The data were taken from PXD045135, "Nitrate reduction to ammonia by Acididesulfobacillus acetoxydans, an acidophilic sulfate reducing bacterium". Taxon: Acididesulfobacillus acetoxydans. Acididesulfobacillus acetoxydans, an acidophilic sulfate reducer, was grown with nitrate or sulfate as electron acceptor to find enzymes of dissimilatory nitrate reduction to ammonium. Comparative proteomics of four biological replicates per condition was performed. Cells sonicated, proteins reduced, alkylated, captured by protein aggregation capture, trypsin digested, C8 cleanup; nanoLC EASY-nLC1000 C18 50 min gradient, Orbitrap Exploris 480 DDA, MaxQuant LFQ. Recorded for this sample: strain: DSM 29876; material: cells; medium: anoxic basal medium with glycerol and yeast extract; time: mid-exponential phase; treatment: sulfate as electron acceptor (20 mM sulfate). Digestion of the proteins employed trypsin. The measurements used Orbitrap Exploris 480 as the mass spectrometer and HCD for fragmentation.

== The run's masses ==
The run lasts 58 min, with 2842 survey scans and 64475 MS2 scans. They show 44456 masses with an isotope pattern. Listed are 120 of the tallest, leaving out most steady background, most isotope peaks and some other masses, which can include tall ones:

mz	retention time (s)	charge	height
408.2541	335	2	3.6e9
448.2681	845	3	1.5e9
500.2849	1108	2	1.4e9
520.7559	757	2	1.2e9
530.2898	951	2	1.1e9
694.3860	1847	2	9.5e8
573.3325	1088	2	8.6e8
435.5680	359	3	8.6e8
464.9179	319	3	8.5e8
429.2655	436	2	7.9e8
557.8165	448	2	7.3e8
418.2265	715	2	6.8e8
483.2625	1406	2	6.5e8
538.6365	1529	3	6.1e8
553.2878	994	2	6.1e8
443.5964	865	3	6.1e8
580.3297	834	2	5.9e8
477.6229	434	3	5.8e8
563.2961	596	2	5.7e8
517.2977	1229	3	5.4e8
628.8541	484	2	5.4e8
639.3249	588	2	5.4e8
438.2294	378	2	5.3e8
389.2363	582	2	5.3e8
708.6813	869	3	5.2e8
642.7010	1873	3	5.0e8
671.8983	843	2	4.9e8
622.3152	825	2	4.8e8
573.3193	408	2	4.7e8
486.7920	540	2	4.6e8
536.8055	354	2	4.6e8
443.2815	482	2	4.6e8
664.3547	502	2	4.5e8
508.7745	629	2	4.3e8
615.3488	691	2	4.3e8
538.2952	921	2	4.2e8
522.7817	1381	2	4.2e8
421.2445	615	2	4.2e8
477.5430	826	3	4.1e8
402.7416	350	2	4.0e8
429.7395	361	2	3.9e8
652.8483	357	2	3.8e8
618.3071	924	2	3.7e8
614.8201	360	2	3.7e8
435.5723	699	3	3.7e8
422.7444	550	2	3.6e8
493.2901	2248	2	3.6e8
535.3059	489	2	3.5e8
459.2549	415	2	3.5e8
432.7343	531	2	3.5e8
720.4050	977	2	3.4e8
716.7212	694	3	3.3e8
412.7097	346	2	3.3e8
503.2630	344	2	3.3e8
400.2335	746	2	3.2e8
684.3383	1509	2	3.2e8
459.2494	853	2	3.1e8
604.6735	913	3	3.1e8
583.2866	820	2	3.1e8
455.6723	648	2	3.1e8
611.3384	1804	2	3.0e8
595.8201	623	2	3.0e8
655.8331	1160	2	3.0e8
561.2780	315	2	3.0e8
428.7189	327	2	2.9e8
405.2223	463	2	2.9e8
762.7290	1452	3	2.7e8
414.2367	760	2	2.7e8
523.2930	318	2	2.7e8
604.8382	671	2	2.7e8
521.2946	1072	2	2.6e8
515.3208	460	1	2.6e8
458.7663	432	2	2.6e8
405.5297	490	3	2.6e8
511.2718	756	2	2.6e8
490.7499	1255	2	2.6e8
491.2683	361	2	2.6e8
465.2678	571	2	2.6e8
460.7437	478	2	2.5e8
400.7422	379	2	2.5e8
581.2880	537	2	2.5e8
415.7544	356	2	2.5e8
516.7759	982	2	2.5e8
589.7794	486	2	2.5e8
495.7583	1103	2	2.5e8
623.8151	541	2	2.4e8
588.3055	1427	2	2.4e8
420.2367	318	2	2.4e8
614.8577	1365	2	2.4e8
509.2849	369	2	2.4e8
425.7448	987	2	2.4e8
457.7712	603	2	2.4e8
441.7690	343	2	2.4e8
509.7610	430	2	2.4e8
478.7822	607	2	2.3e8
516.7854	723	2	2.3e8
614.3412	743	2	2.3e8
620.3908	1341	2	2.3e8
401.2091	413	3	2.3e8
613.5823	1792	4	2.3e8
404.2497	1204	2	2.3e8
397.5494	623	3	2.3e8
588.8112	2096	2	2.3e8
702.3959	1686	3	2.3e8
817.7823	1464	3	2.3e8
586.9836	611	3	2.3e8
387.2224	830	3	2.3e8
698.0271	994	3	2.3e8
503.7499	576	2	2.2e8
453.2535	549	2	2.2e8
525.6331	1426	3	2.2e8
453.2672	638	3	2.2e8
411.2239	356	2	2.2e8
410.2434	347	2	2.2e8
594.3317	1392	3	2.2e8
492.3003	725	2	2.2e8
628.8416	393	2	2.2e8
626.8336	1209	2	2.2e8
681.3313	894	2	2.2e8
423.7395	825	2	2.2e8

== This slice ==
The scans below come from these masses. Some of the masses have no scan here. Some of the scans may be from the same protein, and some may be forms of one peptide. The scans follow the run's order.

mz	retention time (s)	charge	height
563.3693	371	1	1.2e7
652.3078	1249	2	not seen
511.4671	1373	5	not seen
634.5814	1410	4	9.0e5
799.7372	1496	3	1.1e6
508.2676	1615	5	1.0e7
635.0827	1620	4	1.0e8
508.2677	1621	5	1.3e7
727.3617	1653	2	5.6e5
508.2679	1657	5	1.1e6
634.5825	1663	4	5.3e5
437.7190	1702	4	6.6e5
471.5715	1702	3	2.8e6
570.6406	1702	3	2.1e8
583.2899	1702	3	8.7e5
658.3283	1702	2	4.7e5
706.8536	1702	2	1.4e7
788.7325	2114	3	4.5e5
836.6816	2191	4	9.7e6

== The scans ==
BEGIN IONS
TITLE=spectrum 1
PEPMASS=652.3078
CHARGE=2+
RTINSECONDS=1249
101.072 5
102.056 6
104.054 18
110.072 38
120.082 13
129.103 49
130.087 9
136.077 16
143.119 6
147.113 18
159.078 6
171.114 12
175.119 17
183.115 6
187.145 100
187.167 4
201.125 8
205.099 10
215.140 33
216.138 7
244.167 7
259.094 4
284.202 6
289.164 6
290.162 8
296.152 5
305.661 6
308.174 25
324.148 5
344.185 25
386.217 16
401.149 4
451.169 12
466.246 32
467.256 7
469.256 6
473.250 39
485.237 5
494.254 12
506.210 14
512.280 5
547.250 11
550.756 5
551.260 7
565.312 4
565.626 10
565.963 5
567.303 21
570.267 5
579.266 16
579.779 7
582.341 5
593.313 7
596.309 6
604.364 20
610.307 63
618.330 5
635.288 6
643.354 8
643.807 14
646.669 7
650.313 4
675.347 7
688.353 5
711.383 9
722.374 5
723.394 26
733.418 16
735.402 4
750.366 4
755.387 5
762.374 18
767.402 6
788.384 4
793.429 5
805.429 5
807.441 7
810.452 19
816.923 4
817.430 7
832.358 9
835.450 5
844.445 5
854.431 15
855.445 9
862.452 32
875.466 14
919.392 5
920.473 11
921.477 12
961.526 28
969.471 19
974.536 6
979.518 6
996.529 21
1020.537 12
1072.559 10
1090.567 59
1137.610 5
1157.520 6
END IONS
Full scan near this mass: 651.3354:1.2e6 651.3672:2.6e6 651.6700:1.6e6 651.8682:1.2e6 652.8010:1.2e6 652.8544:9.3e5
Sequences that fit: no reliable match
Part of the spectrum fits: FGMDMIHSPNR (2+), giving y1 175.12, b2 205.10, y2 289.16, y3 386.22, y4 473.25, y5 610.31, y6 723.39, y7 854.43, y10 1157.52

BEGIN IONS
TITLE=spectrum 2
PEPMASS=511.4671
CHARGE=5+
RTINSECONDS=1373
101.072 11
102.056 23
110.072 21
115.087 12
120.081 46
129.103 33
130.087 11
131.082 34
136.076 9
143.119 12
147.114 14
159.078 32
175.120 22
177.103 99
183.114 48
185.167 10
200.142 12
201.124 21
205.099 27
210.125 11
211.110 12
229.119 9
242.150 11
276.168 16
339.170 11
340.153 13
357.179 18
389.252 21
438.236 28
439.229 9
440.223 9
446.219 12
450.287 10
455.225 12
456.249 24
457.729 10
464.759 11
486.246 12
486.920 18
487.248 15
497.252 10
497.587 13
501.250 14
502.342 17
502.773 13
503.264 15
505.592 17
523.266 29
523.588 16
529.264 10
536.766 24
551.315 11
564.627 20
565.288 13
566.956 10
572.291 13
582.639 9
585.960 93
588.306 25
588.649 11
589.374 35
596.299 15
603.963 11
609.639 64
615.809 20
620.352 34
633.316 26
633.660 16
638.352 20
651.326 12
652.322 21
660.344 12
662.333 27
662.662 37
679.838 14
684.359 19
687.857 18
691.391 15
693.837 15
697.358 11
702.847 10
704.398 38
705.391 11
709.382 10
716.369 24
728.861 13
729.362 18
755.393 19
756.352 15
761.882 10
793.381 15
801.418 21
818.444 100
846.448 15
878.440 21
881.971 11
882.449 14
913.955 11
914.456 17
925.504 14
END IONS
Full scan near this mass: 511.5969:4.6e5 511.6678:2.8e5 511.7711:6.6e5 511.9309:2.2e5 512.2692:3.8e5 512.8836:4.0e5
Sequences that fit: {"QVEVLSAAGLEHQHEGLASM(ox)FKR": "99%"}
Protein: Dinitrogenase iron-molybdenum cofactor (DEACI_1028, A0A8S0Y279)
Marked peaks:
175.12 → y1
450.29 → y3
684.36 → y5
755.39 → y6
925.50 → y8
596.30 → y10++
660.34 → y11++
728.86 → y12++
486.25 → y12+++
793.38 → y13++
529.26 → y13+++
566.96 → y14+++
878.44 → y15++
585.96 → y15+++
913.96 → y16++
609.64 → y16+++
633.32 → y17+++
662.33 → y18+++
357.18 → b3
456.25 → b4
620.35 → y5-CH4SO
691.39 → y6-CH4SO
651.33 → y11-H2O++
210.13 → b2-H2O
211.11 → b2-NH3
339.17 → b3-H2O
340.15 → b3-NH3
438.24 → b4-H2O
439.23 → b4-NH3
551.32 → b5-H2O
638.35 → b6-H2O
709.38 → b7-H2O
101.07 → a1
200.14 → a2
242.15 → internal-AGL
102.06 → imm E
110.07 → imm H
120.08 → imm F
662.66 → y18+++ iso1
729.36 → y12++ iso1
914.46 → y16++ iso1
Probably mixed in: GFNDSLLTR (2+), giving b2 205.10, y2 276.17, y3 389.25, y4 502.34, y5 589.37, y6 704.40, y7 818.44

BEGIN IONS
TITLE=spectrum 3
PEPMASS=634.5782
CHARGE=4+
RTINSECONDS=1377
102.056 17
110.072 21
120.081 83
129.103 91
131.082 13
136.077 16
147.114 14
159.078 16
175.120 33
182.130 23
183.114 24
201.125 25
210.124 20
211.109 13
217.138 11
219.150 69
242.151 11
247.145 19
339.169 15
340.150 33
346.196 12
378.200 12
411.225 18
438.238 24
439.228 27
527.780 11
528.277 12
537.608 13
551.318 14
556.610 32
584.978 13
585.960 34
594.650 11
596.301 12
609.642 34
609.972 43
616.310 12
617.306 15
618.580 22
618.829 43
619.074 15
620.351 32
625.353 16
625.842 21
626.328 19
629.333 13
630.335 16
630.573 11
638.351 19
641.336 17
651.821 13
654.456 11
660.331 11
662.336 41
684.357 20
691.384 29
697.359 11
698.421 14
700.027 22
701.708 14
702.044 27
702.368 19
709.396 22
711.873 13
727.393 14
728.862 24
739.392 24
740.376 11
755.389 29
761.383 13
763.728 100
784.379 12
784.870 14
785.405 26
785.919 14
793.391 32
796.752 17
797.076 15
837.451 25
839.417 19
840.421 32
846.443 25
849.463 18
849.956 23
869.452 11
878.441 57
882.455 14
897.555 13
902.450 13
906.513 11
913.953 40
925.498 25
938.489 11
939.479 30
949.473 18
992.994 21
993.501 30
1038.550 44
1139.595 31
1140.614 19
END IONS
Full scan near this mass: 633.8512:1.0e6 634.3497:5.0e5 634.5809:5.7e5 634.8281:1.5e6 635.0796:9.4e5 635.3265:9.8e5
Relative to scan 2, this peptide measures about 18.02 Da lighter. Shared peaks include scan 2's y11++, y12++, y13++, y15++, y15+++, y16++, y16+++ and y18+++. Shifted by that mass: that scan's b3 to 339.17, b4 to 438.24.
Sequences that fit: {"QVE(-h2o)VLSAAGLEHQHEGLASM(ox)FKR": "55%", "QVEVLS(-h2o)AAGLEHQHEGLASM(ox)FKR": "30%"}
Protein: Dinitrogenase iron-molybdenum cofactor (DEACI_1028, A0A8S0Y279)
Marked peaks under the best match:
175.12 → y1
684.36 → y5
755.39 → y6
378.20 → y6++
925.50 → y8
527.78 → y9++
596.30 → y10++
660.33 → y11++
728.86 → y12++
793.39 → y13++
878.44 → y15++
585.96 → y15+++
913.95 → y16++
609.64 → y16+++
949.47 → y17++
992.99 → y18++
662.34 → y18+++
700.03 → y19+++
339.17 → b3
438.24 → b4
551.32 → b5
638.35 → b6
709.40 → b7
837.45 → b9
537.61 → b15+++
556.61 → b16+++
651.82 → y11-NH3++
761.38 → y13-CH4SO++
784.38 → y13-H2O++
784.87 → y13-NH3++
846.44 → y15-CH4SO++
210.12 → b2-H2O
211.11 → b2-NH3
620.35 → b6-H2O
691.38 → b7-H2O
882.46 → b17-NH3++
618.58 → precursor-CH4SO++++
630.34 → precursor-NH3++++
242.15 → internal-AGL
411.23 → internal-E(-h2o)VLS
102.06 → imm E
110.07 → imm H
120.08 → imm F
528.28 → y9++ iso1
609.97 → y16+++ iso1
618.83 → precursor-CH4SO++++ iso1
619.07 → precursor-CH4SO++++ iso2
993.50 → y18++ iso1

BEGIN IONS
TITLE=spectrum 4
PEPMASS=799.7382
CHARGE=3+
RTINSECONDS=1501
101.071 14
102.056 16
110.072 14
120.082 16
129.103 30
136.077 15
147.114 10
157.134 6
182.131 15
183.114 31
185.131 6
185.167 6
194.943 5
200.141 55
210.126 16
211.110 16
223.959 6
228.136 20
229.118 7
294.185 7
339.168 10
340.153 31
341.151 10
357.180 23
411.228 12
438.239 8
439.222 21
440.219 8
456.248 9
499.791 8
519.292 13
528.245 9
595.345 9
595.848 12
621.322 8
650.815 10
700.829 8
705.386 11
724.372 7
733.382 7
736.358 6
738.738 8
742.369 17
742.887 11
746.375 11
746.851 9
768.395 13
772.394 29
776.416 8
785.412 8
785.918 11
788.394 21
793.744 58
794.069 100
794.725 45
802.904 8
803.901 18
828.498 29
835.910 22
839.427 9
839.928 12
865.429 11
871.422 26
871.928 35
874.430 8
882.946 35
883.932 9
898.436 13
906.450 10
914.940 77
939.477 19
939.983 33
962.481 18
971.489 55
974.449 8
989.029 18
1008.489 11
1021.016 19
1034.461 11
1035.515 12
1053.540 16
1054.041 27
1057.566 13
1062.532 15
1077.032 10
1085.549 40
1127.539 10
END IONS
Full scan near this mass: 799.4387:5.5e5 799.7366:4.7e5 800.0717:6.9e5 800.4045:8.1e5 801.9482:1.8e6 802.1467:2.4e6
Compared with scan 2, the neutral mass is about 156.11 Da lighter. The peaks in common include scan 2's b3 and b4. Shifted by that mass, divided by the ion's charge: scan 2's y3 to 294.19 (y2 here), y5 to 528.25 (y4 here), y12++ to 650.82 (y11++ here), y16++ to 835.91 (y15++ here).
Sequences that fit: {"QVEVLSAAGLEHQHEGLASM(ox)FK": "99%"}
Protein: Dinitrogenase iron-molybdenum cofactor (DEACI_1028, A0A8S0Y279)
Marked peaks:
147.11 → y1
294.19 → y2
528.25 → y4
898.44 → y8
1035.52 → y9
650.82 → y11++
835.91 → y15++
871.42 → y16++
914.94 → y17++
971.49 → y18++
1021.02 → y19++
1085.55 → y20++
228.14 → b2
357.18 → b3
456.25 → b4
129.10 → y1-H2O
839.43 → y16-CH4SO++
882.95 → y17-CH4SO++
962.48 → y18-H2O++
1053.54 → y20-CH4SO++
1077.03 → y20-NH3++
210.13 → b2-H2O
211.11 → b2-NH3
339.17 → b3-H2O
340.15 → b3-NH3
438.24 → b4-H2O
439.22 → b4-NH3
101.07 → a1
200.14 → a2
793.74 → precursor-H2O+++
794.07 → precursor-NH3+++
157.13 → internal-LA-CO
185.13 → internal-LA
229.12 → internal-VE
102.06 → imm E
110.07 → imm H
120.08 → imm F
839.93 → y16-CH4SO++ iso1
871.93 → y16++ iso1
1054.04 → y20-CH4SO++ iso1

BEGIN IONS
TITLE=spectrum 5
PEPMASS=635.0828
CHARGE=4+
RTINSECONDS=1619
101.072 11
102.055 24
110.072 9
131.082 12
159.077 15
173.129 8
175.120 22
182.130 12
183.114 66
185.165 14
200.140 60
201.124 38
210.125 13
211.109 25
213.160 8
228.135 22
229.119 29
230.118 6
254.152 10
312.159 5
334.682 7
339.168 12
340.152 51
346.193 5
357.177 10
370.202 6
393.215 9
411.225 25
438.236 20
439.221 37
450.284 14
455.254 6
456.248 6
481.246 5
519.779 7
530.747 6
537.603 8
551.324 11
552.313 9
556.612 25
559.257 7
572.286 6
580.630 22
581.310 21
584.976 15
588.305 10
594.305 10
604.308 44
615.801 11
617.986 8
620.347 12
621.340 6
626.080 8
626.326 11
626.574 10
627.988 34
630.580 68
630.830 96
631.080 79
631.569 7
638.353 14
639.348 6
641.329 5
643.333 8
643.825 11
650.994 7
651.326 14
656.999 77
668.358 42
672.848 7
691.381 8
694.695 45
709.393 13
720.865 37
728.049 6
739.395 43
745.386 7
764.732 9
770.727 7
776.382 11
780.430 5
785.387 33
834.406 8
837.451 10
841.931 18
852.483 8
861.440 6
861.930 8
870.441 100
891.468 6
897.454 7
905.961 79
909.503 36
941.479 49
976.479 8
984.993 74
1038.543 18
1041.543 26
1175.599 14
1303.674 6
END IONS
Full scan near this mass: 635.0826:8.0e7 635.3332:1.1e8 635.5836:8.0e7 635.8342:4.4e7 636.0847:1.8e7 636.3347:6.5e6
Compared with scan 2, this peptide measures about 16.00 Da lighter. The peaks in common include scan 2's b3, b4, y1 and y3. Moved by the same mass, divided by the ion's charge: scan 2's y5 to 668.36, y6 to 739.40, y8 to 909.50, y10++ to 588.31, y12++ to 720.87.
Sequences that fit: {"QVEVLSAAGLEHQHEGLASMFKR": "99%"}
Protein: Dinitrogenase iron-molybdenum cofactor (DEACI_1028, A0A8S0Y279)
Marked peaks:
175.12 → y1
450.28 → y3
668.36 → y5
334.68 → y5++
739.40 → y6
370.20 → y6++
852.48 → y7
909.50 → y8
455.25 → y8++
1038.54 → y9
519.78 → y9++
1175.60 → y10
588.31 → y10++
1303.67 → y11
720.87 → y12++
785.39 → y13++
841.93 → y14++
870.44 → y15++
580.63 → y15+++
905.96 → y16++
604.31 → y16+++
941.48 → y17++
627.99 → y17+++
984.99 → y18++
657.00 → y18+++
1041.54 → y19++
694.70 → y19+++
770.73 → y21+++
228.14 → b2
357.18 → b3
456.25 → b4
651.33 → y5-NH3
643.33 → y11-H2O++
643.83 → y11-NH3++
776.38 → y13-H2O++
861.44 → y15-H2O++
861.93 → y15-NH3++
897.45 → y16-NH3++
976.48 → y18-NH3++
210.13 → b2-H2O
211.11 → b2-NH3
339.17 → b3-H2O
340.15 → b3-NH3
438.24 → b4-H2O
439.22 → b4-NH3
551.32 → b5-H2O
638.35 → b6-H2O
709.39 → b7-H2O
780.43 → b8-H2O
837.45 → b9-H2O
672.85 → b13-H2O++
101.07 → a1
200.14 → a2
630.58 → precursor-H2O++++
630.83 → precursor-NH3++++
131.08 → internal-SA-CO
159.08 → internal-SA
173.13 → internal-LS-CO
183.11 → internal-LS-H2O
185.17 → internal-VL-CO
201.12 → internal-LS
213.16 → internal-VL
229.12 → internal-VE
102.06 → imm E
110.07 → imm H
631.08 → precursor-NH3++++ iso1

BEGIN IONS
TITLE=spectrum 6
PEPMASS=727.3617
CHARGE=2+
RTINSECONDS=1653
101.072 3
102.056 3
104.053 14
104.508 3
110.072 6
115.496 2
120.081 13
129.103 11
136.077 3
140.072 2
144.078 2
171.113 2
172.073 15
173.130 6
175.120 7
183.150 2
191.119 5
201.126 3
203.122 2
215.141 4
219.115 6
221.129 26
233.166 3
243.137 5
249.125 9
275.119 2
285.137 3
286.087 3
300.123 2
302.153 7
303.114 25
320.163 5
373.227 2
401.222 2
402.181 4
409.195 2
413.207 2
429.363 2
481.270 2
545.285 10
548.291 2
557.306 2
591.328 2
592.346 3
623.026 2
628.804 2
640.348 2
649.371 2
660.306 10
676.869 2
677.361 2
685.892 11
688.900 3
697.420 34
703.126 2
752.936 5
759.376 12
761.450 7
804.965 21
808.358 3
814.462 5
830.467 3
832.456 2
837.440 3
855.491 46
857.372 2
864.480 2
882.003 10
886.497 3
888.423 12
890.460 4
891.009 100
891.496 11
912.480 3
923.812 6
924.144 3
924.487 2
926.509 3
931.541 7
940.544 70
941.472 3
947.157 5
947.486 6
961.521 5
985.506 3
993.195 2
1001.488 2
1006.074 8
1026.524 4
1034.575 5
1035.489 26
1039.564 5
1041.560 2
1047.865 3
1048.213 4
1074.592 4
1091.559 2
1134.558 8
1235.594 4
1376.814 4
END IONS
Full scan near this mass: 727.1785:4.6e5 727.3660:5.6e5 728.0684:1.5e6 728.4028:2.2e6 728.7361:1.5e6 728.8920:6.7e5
Sequences that fit: {"AFTVFEVDGNQAR": "99%"}
Protein: Dinitrogenase iron-molybdenum cofactor (DEACI_1028, A0A8S0Y279)
Marked peaks:
175.12 → y1
545.29 → y5
660.31 → y6
759.38 → y7
888.42 → y8
1035.49 → y9
1134.56 → y10
1235.59 → y11
219.12 → b2
320.16 → b3
302.15 → b3-H2O
401.22 → b4-H2O
548.29 → b5-H2O
191.12 → a2
101.07 → imm Q
102.06 → imm E
120.08 → imm F

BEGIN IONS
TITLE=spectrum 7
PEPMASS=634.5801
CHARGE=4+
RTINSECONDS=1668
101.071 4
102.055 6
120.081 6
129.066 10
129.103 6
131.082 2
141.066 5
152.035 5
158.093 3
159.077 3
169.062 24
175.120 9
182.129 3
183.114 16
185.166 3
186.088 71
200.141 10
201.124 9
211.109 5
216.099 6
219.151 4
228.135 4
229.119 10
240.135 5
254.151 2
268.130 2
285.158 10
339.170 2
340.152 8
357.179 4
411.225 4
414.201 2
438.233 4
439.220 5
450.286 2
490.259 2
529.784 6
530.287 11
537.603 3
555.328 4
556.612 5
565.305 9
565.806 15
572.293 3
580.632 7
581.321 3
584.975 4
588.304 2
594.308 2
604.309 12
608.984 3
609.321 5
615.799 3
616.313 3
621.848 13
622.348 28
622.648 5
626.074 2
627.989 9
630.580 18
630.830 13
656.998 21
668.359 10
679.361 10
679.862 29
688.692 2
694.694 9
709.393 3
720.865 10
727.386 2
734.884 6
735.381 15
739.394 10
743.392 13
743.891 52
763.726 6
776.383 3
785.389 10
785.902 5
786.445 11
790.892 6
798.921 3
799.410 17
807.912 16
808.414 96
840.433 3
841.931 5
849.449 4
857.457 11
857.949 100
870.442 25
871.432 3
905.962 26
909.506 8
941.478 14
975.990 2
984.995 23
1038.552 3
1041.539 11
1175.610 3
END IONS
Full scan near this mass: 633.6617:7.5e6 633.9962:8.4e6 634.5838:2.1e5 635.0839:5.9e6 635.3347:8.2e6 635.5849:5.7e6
Sequences that fit: not identified

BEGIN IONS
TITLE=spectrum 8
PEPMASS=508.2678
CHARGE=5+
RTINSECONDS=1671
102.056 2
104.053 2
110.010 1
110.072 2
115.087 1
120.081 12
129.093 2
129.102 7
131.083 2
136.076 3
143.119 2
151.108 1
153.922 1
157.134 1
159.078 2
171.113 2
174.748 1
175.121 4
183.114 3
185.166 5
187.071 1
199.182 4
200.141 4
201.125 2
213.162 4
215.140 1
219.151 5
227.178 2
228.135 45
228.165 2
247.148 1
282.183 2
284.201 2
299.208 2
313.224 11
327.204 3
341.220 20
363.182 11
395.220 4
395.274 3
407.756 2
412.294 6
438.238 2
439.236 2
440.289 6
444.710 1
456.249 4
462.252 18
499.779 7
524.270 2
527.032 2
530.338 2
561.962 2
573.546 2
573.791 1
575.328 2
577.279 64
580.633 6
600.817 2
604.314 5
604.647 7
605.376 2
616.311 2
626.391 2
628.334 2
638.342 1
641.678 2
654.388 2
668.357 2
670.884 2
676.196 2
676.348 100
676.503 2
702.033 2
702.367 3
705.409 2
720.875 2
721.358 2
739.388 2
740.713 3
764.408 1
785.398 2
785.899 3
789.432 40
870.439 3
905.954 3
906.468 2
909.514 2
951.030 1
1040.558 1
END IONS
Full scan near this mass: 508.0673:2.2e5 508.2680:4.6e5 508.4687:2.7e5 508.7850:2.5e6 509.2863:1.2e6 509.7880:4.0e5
Same neutral mass as scan 5, in a different charge state. Shared peaks include that scan's y6, y8, y12++, y13++, y15++, y15+++, y16++ and y16+++.
Sequences that fit: {"QVEVLSAAGLEHQHEGLASMFKR": "90%"}
Protein: Dinitrogenase iron-molybdenum cofactor (DEACI_1028, A0A8S0Y279)
Marked peaks:
175.12 → y1
668.36 → y5
739.39 → y6
909.51 → y8
720.88 → y12++
785.40 → y13++
870.44 → y15++
580.63 → y15+++
905.95 → y16++
604.31 → y16+++
228.14 → b2
456.25 → b4
438.24 → b4-H2O
638.34 → b6-H2O
200.14 → a2
102.06 → imm E
104.05 → imm M
110.07 → imm H
120.08 → imm F
604.65 → y16+++ iso1
Probably mixed in: GGLLVDVGMR (2+), giving b4 341.22, y3 363.18, b5 440.29, y4 462.25, y5 577.28, b7 654.39, y6 676.35, y7 789.43

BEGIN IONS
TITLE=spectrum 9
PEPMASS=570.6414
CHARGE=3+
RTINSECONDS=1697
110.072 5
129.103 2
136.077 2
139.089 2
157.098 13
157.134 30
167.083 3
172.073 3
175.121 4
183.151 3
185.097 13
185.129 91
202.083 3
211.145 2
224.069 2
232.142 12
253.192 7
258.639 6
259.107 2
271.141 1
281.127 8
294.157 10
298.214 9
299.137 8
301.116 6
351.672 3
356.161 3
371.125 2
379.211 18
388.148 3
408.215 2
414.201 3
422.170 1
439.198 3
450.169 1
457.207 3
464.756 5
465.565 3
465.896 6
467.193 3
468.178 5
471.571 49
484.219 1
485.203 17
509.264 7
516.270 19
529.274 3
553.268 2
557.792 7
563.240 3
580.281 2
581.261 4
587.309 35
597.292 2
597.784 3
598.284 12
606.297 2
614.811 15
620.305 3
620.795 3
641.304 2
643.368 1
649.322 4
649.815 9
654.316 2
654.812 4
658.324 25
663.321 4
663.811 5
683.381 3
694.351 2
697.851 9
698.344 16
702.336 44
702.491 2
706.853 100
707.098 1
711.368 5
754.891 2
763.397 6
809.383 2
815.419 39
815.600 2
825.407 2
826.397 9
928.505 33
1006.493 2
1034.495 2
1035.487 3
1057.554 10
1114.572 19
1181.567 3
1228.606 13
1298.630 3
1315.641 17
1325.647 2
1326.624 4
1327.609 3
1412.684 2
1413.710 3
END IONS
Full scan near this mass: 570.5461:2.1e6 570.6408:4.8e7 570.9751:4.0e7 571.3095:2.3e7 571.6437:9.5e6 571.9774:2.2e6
Sequences that fit: {"IAIPSNGELLDAHFGR": "99%"}
Protein: Dinitrogenase iron-molybdenum cofactor (DEACI_1028, A0A8S0Y279)
Marked peaks:
175.12 → y1
232.14 → y2
379.21 → y3
516.27 → y4
258.64 → y4++
587.31 → y5
294.16 → y5++
702.34 → y6
351.67 → y6++
815.42 → y7
408.22 → y7++
928.51 → y8
464.76 → y8++
1057.55 → y9
529.27 → y9++
1114.57 → y10
557.79 → y10++
1228.61 → y11
614.81 → y11++
1315.64 → y12
658.32 → y12++
1412.68 → y13
706.85 → y13++
471.57 → y13+++
763.40 → y14++
509.26 → y14+++
185.13 → b2
298.21 → b3
606.30 → y11-NH3++
1298.63 → y12-NH3
649.32 → y12-H2O++
649.82 → y12-NH3++
697.85 → y13-H2O++
698.34 → y13-NH3++
754.89 → y14-NH3++
157.13 → a2
172.07 → internal-NG
183.15 → internal-IP-CO
202.08 → internal-SN
211.15 → internal-IP
259.11 → internal-SNG
281.13 → internal-PSN-H2O
299.14 → internal-PSN
301.12 → internal-NGE
356.16 → internal-PSNG
388.15 → internal-SNGE
414.20 → internal-NGEL
485.20 → internal-PSNGE
598.28 → internal-PSNGEL
110.07 → imm H

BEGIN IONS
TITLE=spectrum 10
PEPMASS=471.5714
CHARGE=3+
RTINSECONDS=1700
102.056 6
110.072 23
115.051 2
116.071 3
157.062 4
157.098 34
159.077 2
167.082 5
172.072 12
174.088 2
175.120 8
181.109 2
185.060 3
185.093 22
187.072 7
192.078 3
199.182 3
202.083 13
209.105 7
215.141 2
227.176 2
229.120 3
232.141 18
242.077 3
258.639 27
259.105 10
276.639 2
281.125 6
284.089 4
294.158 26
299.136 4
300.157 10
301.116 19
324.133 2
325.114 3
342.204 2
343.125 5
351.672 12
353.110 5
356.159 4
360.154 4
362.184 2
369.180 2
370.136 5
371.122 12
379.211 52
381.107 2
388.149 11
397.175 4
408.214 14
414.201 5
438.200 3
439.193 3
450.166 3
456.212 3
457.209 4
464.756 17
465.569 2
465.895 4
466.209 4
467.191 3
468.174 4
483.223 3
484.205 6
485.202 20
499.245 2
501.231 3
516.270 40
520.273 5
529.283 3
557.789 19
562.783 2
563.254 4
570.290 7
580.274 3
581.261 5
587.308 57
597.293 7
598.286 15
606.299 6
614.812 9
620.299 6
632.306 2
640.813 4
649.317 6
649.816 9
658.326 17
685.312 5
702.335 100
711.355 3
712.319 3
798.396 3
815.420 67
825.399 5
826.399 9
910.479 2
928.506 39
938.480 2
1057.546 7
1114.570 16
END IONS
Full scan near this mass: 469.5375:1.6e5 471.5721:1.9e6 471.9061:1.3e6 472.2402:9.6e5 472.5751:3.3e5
Against scan 9, this peptide measures about 297.21 Da lighter. The two peak together, so the shorter may have broken off the longer in the ion source. Shared peaks include scan 9's y8, y8++, y9, y9++, y10, y10++, y11++ and y12++.
Sequences that fit: {"PSNGELLDAHFGR": "99%"}
Protein: Dinitrogenase iron-molybdenum cofactor (DEACI_1028, A0A8S0Y279)
Marked peaks:
175.12 → y1
232.14 → y2
379.21 → y3
516.27 → y4
258.64 → y4++
587.31 → y5
294.16 → y5++
702.34 → y6
351.67 → y6++
815.42 → y7
408.21 → y7++
928.51 → y8
464.76 → y8++
1057.55 → y9
529.28 → y9++
1114.57 → y10
557.79 → y10++
614.81 → y11++
658.33 → y12++
185.09 → b2
299.14 → b3
356.16 → b4
485.20 → b5
598.29 → b6
826.40 → b8
362.18 → y3-NH3
499.25 → y4-NH3
685.31 → y6-NH3
798.40 → y7-NH3
520.27 → y9-H2O++
606.30 → y11-NH3++
649.32 → y12-H2O++
649.82 → y12-NH3++
167.08 → b2-H2O
281.13 → b3-H2O
467.19 → b5-H2O
468.17 → b5-NH3
580.27 → b6-H2O
581.26 → b6-NH3
157.10 → a2
457.21 → a5
570.29 → a6
465.57 → precursor-H2O+++
465.90 → precursor-NH3+++
159.08 → internal-GE-CO
172.07 → internal-NG
174.09 → internal-SN-CO
181.11 → internal-AH-CO
187.07 → internal-GE
199.18 → internal-LL-CO
202.08 → internal-SN
209.11 → internal-AH
227.18 → internal-LL
229.12 → internal-LD
259.11 → internal-SNG
300.16 → internal-GEL
301.12 → internal-NGE
324.13 → internal-DAH
342.20 → internal-LLD
388.15 → internal-SNGE
414.20 → internal-NGEL
102.06 → imm E
110.07 → imm H

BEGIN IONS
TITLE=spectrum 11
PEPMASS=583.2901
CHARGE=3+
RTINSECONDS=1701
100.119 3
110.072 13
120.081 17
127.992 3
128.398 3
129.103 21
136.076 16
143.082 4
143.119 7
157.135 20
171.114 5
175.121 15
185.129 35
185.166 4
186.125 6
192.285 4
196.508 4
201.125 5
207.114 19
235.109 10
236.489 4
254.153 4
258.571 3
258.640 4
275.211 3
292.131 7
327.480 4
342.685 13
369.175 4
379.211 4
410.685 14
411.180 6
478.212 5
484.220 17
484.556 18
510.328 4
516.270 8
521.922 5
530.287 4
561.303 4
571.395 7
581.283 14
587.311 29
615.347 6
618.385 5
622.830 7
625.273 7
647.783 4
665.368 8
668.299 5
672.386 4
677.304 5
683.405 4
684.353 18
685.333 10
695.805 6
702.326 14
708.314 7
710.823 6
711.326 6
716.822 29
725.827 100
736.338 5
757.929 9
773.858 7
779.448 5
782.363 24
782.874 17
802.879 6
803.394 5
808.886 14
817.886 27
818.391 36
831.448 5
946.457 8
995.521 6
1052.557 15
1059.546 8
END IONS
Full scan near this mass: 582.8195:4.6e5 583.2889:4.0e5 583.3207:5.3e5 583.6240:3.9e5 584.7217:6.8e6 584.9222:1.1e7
Against scan 9, the neutral mass is about 37.95 Da heavier. Recurring here: scan 9's b2, y1, y3, y4, y4++, y5 and y6. Shifted by that mass, divided by the ion's charge: scan 9's y12++ to 677.30, y13++ to 725.83, y13+++ to 484.22, y14++ to 782.36.
Sequences that fit: {"IAIPSNGELLDAHFGR with a calcium ion in place of two protons (+37.947 Da); the site is not settled": "90%"}
Protein: Dinitrogenase iron-molybdenum cofactor (DEACI_1028, A0A8S0Y279)
Marked peaks:
175.12 → y1
379.21 → y3
516.27 → y4
258.64 → y4++
587.31 → y5
702.33 → y6
677.30 → y12++
725.83 → y13++
484.22 → y13+++
782.36 → y14++
817.89 → y15++
185.13 → b2
685.33 → b13++
625.27 → y11-NH3++
668.30 → y12-H2O++
716.82 → y13-H2O++
773.86 → y14-NH3++
808.89 → y15-H2O++
157.14 → a2
110.07 → imm H
120.08 → imm F
484.56 → y13+++ iso1
818.39 → y15++ iso1

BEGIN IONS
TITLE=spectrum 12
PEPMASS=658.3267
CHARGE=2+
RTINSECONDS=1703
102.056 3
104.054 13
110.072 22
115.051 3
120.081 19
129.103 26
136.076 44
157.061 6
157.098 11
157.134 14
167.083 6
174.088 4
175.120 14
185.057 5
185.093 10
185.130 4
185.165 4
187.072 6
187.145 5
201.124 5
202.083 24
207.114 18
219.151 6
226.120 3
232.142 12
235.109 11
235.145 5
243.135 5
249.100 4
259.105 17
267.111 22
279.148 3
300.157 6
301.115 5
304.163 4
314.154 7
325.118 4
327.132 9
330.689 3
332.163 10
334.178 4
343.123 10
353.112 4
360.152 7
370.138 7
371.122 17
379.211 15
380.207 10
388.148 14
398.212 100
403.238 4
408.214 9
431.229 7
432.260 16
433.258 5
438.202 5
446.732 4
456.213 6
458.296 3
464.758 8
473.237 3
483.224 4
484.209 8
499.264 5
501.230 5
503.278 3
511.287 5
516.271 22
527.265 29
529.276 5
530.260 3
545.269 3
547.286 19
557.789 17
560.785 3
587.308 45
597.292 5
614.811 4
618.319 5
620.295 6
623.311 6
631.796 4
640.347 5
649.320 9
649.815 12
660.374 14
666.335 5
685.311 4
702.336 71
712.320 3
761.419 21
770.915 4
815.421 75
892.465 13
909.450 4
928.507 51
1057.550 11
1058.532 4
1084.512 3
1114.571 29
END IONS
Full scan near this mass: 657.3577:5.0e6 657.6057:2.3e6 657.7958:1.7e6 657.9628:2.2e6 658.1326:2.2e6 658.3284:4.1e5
Relative to scan 10, this peptide measures about 97.05 Da lighter. The two peak together, so the shorter may have broken off the longer in the ion source. The peaks in common include scan 10's y7++, y8, y8++, y9, y9++, y10, y10++ and y11++. Shifted by that mass: that scan's b3 to 202.08 (b2 here), b4 to 259.11 (b3 here), b5 to 388.15 (b4 here), b6 to 501.23 (b5 here).
Sequences that fit: {"SNGELLDAHFGR": "99%"}
Protein: Dinitrogenase iron-molybdenum cofactor (DEACI_1028, A0A8S0Y279)
Marked peaks:
175.12 → y1
232.14 → y2
379.21 → y3
516.27 → y4
587.31 → y5
702.34 → y6
815.42 → y7
408.21 → y7++
928.51 → y8
464.76 → y8++
1057.55 → y9
529.28 → y9++
1114.57 → y10
557.79 → y10++
614.81 → y11++
202.08 → b2
259.11 → b3
388.15 → b4
501.23 → b5
1084.51 → b10
685.31 → y6-NH3
185.06 → b2-NH3
370.14 → b4-H2O
371.12 → b4-NH3
483.22 → b5-H2O
484.21 → b5-NH3
597.29 → b6-NH3
712.32 → b7-NH3
174.09 → a2
360.15 → a4
473.24 → a5
649.32 → precursor-H2O++
649.82 → precursor-NH3++
187.07 → internal-GE
243.14 → internal-EL
300.16 → internal-GEL
301.12 → internal-NGE
102.06 → imm E
110.07 → imm H
120.08 → imm F

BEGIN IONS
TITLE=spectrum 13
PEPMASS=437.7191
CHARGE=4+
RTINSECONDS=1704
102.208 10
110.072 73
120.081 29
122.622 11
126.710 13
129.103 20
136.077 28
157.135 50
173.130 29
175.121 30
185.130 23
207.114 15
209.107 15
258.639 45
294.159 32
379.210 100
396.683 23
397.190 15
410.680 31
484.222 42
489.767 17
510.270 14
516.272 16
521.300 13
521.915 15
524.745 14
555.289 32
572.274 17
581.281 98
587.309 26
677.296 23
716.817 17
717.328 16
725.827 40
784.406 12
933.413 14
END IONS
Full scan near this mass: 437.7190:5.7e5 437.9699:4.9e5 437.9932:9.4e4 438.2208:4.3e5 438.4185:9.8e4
Sequences that fit: {"IAIPSNGELLDAHFGR, carrying a calcium ion in place of two protons (+37.947 Da) at an undetermined site": "40%"}
Protein: Dinitrogenase iron-molybdenum cofactor (DEACI_1028, A0A8S0Y279), if the peptide is right
Marked peaks:
175.12 → y1
379.21 → y3
516.27 → y4
258.64 → y4++
587.31 → y5
294.16 → y5++
677.30 → y12++
725.83 → y13++
484.22 → y13+++
521.92 → y14+++
185.13 → b2
716.82 → y13-H2O++
157.14 → a2
110.07 → imm H
120.08 → imm F

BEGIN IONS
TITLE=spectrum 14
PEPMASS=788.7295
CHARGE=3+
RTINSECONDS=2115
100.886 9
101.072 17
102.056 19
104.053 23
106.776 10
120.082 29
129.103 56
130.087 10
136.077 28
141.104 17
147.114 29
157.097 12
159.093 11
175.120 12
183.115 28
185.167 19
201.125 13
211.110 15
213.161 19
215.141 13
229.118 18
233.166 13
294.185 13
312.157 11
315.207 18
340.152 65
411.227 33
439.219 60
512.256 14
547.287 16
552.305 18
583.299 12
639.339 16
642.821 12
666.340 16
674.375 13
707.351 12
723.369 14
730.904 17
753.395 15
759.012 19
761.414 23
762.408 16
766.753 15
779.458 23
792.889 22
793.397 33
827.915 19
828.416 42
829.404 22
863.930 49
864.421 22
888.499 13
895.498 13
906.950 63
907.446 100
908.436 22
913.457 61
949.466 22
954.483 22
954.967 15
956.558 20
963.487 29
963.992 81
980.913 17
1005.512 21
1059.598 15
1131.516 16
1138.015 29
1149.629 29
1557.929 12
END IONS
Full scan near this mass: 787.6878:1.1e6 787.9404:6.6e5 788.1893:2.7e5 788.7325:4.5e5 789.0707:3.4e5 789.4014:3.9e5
Sequences that fit: {"(pyro)-QVEVLSAAGLEHQHEGLASMFK": "99%"}
Protein: Dinitrogenase iron-molybdenum cofactor (DEACI_1028, A0A8S0Y279)
Marked peaks:
147.11 → y1
294.19 → y2
512.26 → y4
583.30 → y5
753.40 → y7
642.82 → y11++
707.35 → y12++
827.92 → y15++
906.95 → y17++
963.49 → y18++
211.11 → b2
340.15 → b3
439.22 → b4
552.31 → b5
639.34 → b6
129.10 → y1-H2O
130.09 → y1-NH3
864.42 → y8-H2O
954.48 → y18-H2O++
954.97 → y18-NH3++
183.12 → a2
312.16 → a3
411.23 → a4
101.07 → imm Q
102.06 → imm E
104.05 → imm M
120.08 → imm F
907.45 → y17++ iso1

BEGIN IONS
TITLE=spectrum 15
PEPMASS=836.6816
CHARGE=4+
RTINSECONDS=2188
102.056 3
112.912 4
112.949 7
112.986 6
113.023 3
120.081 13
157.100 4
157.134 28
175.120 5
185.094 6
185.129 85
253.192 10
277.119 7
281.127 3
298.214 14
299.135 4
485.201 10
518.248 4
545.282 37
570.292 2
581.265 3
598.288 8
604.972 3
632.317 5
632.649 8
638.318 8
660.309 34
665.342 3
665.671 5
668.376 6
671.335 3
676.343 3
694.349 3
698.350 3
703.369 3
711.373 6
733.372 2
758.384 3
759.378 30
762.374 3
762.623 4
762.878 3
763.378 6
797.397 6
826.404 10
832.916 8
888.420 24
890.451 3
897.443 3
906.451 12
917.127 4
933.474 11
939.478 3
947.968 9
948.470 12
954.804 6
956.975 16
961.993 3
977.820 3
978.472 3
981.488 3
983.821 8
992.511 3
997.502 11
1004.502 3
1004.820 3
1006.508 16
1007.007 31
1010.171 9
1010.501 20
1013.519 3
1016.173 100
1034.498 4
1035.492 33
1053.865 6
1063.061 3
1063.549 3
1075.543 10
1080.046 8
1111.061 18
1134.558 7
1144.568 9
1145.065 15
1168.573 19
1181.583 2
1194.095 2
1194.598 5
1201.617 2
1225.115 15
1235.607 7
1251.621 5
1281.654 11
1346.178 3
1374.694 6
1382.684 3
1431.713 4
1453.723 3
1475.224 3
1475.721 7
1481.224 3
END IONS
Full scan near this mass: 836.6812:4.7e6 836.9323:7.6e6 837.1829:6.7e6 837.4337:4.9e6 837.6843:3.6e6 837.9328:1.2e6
Relative to scan 9, this peptide measures about 1633.79 Da heavier. The peaks in common include that scan's b2, b3 and y1. Shifted by that mass, divided by the ion's charge: scan 9's y4++ to 1075.54 (y19++ here), y5++ to 1111.06 (y20++ here), y6++ to 1168.57 (y21++ here), y7++ to 1225.12 (y22++ here), y8++ to 1281.65 (y23++ here).
Sequences that fit: {"IAIPSNGELLDAHFGRAQAFTVFEVDGNQAR": "99%"}
Protein: Dinitrogenase iron-molybdenum cofactor (DEACI_1028, A0A8S0Y279)
Marked peaks:
175.12 → y1
545.28 → y5
660.31 → y6
759.38 → y7
888.42 → y8
1035.49 → y9
518.25 → y9++
1134.56 → y10
1235.61 → y11
1382.68 → y12
1453.72 → y13
933.47 → y17++
1007.01 → y18++
1075.54 → y19++
1111.06 → y20++
1168.57 → y21++
1225.12 → y22++
1281.65 → y23++
1346.18 → y24++
1374.69 → y25++
1431.71 → y26++
954.80 → y26+++
1475.22 → y27++
983.82 → y27+++
1016.17 → y28+++
1053.87 → y29+++
185.13 → b2
298.21 → b3
157.13 → a2
157.10 → internal-PS-CO
185.09 → internal-PS
277.12 → internal-FE
281.13 → internal-PSN-H2O
299.14 → internal-PSN
485.20 → internal-PSNGE
598.29 → internal-PSNGEL
102.06 → imm E
120.08 → imm F
1475.72 → y27++ iso1

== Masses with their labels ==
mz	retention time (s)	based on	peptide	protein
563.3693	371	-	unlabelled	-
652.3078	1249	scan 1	unlabelled	-
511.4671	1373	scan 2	QVEVLSAAGLEHQHEGLASM(ox)FKR	Dinitrogenase iron-molybdenum cofactor (A0A8S0Y279)
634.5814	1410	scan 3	QVE(-h2o)VLSAAGLEHQHEGLASM(ox)FKR (site uncertain)	Dinitrogenase iron-molybdenum cofactor (A0A8S0Y279)
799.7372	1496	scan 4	QVEVLSAAGLEHQHEGLASM(ox)FK	Dinitrogenase iron-molybdenum cofactor (A0A8S0Y279)
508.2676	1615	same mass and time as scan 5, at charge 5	QVEVLSAAGLEHQHEGLASMFKR	Dinitrogenase iron-molybdenum cofactor (A0A8S0Y279)
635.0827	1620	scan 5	QVEVLSAAGLEHQHEGLASMFKR	Dinitrogenase iron-molybdenum cofactor (A0A8S0Y279)
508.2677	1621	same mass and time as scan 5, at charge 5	QVEVLSAAGLEHQHEGLASMFKR	Dinitrogenase iron-molybdenum cofactor (A0A8S0Y279)
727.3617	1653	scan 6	AFTVFEVDGNQAR	Dinitrogenase iron-molybdenum cofactor (A0A8S0Y279)
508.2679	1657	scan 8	QVEVLSAAGLEHQHEGLASMFKR	Dinitrogenase iron-molybdenum cofactor (A0A8S0Y279)
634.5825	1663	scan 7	unlabelled	-
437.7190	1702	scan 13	IAIPSNGELLDAHFGR and a calcium ion in place of two protons (+37.947 Da), position not fixed by the fragments (only a guess)	Dinitrogenase iron-molybdenum cofactor (A0A8S0Y279), if the peptide is right
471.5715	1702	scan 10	PSNGELLDAHFGR	Dinitrogenase iron-molybdenum cofactor (A0A8S0Y279)
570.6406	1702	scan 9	IAIPSNGELLDAHFGR	Dinitrogenase iron-molybdenum cofactor (A0A8S0Y279)
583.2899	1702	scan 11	IAIPSNGELLDAHFGR + a calcium ion in place of two protons (+37.947 Da) (site open)	Dinitrogenase iron-molybdenum cofactor (A0A8S0Y279)
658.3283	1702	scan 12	SNGELLDAHFGR	Dinitrogenase iron-molybdenum cofactor (A0A8S0Y279)
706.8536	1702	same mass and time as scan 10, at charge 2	PSNGELLDAHFGR	Dinitrogenase iron-molybdenum cofactor (A0A8S0Y279)
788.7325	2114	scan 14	(pyro)-QVEVLSAAGLEHQHEGLASMFK	Dinitrogenase iron-molybdenum cofactor (A0A8S0Y279)
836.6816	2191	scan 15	IAIPSNGELLDAHFGRAQAFTVFEVDGNQAR	Dinitrogenase iron-molybdenum cofactor (A0A8S0Y279)

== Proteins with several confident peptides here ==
- Scans 2, 3, 4, 5, 6, 8, 9, 10, 11, 12, 14 and 15: 7 peptides of Dinitrogenase iron-molybdenum cofactor (DEACI_1028, A0A8S0Y279). These scans cover residues 6-59 of its 118 residues. Scan 13 may belong here too.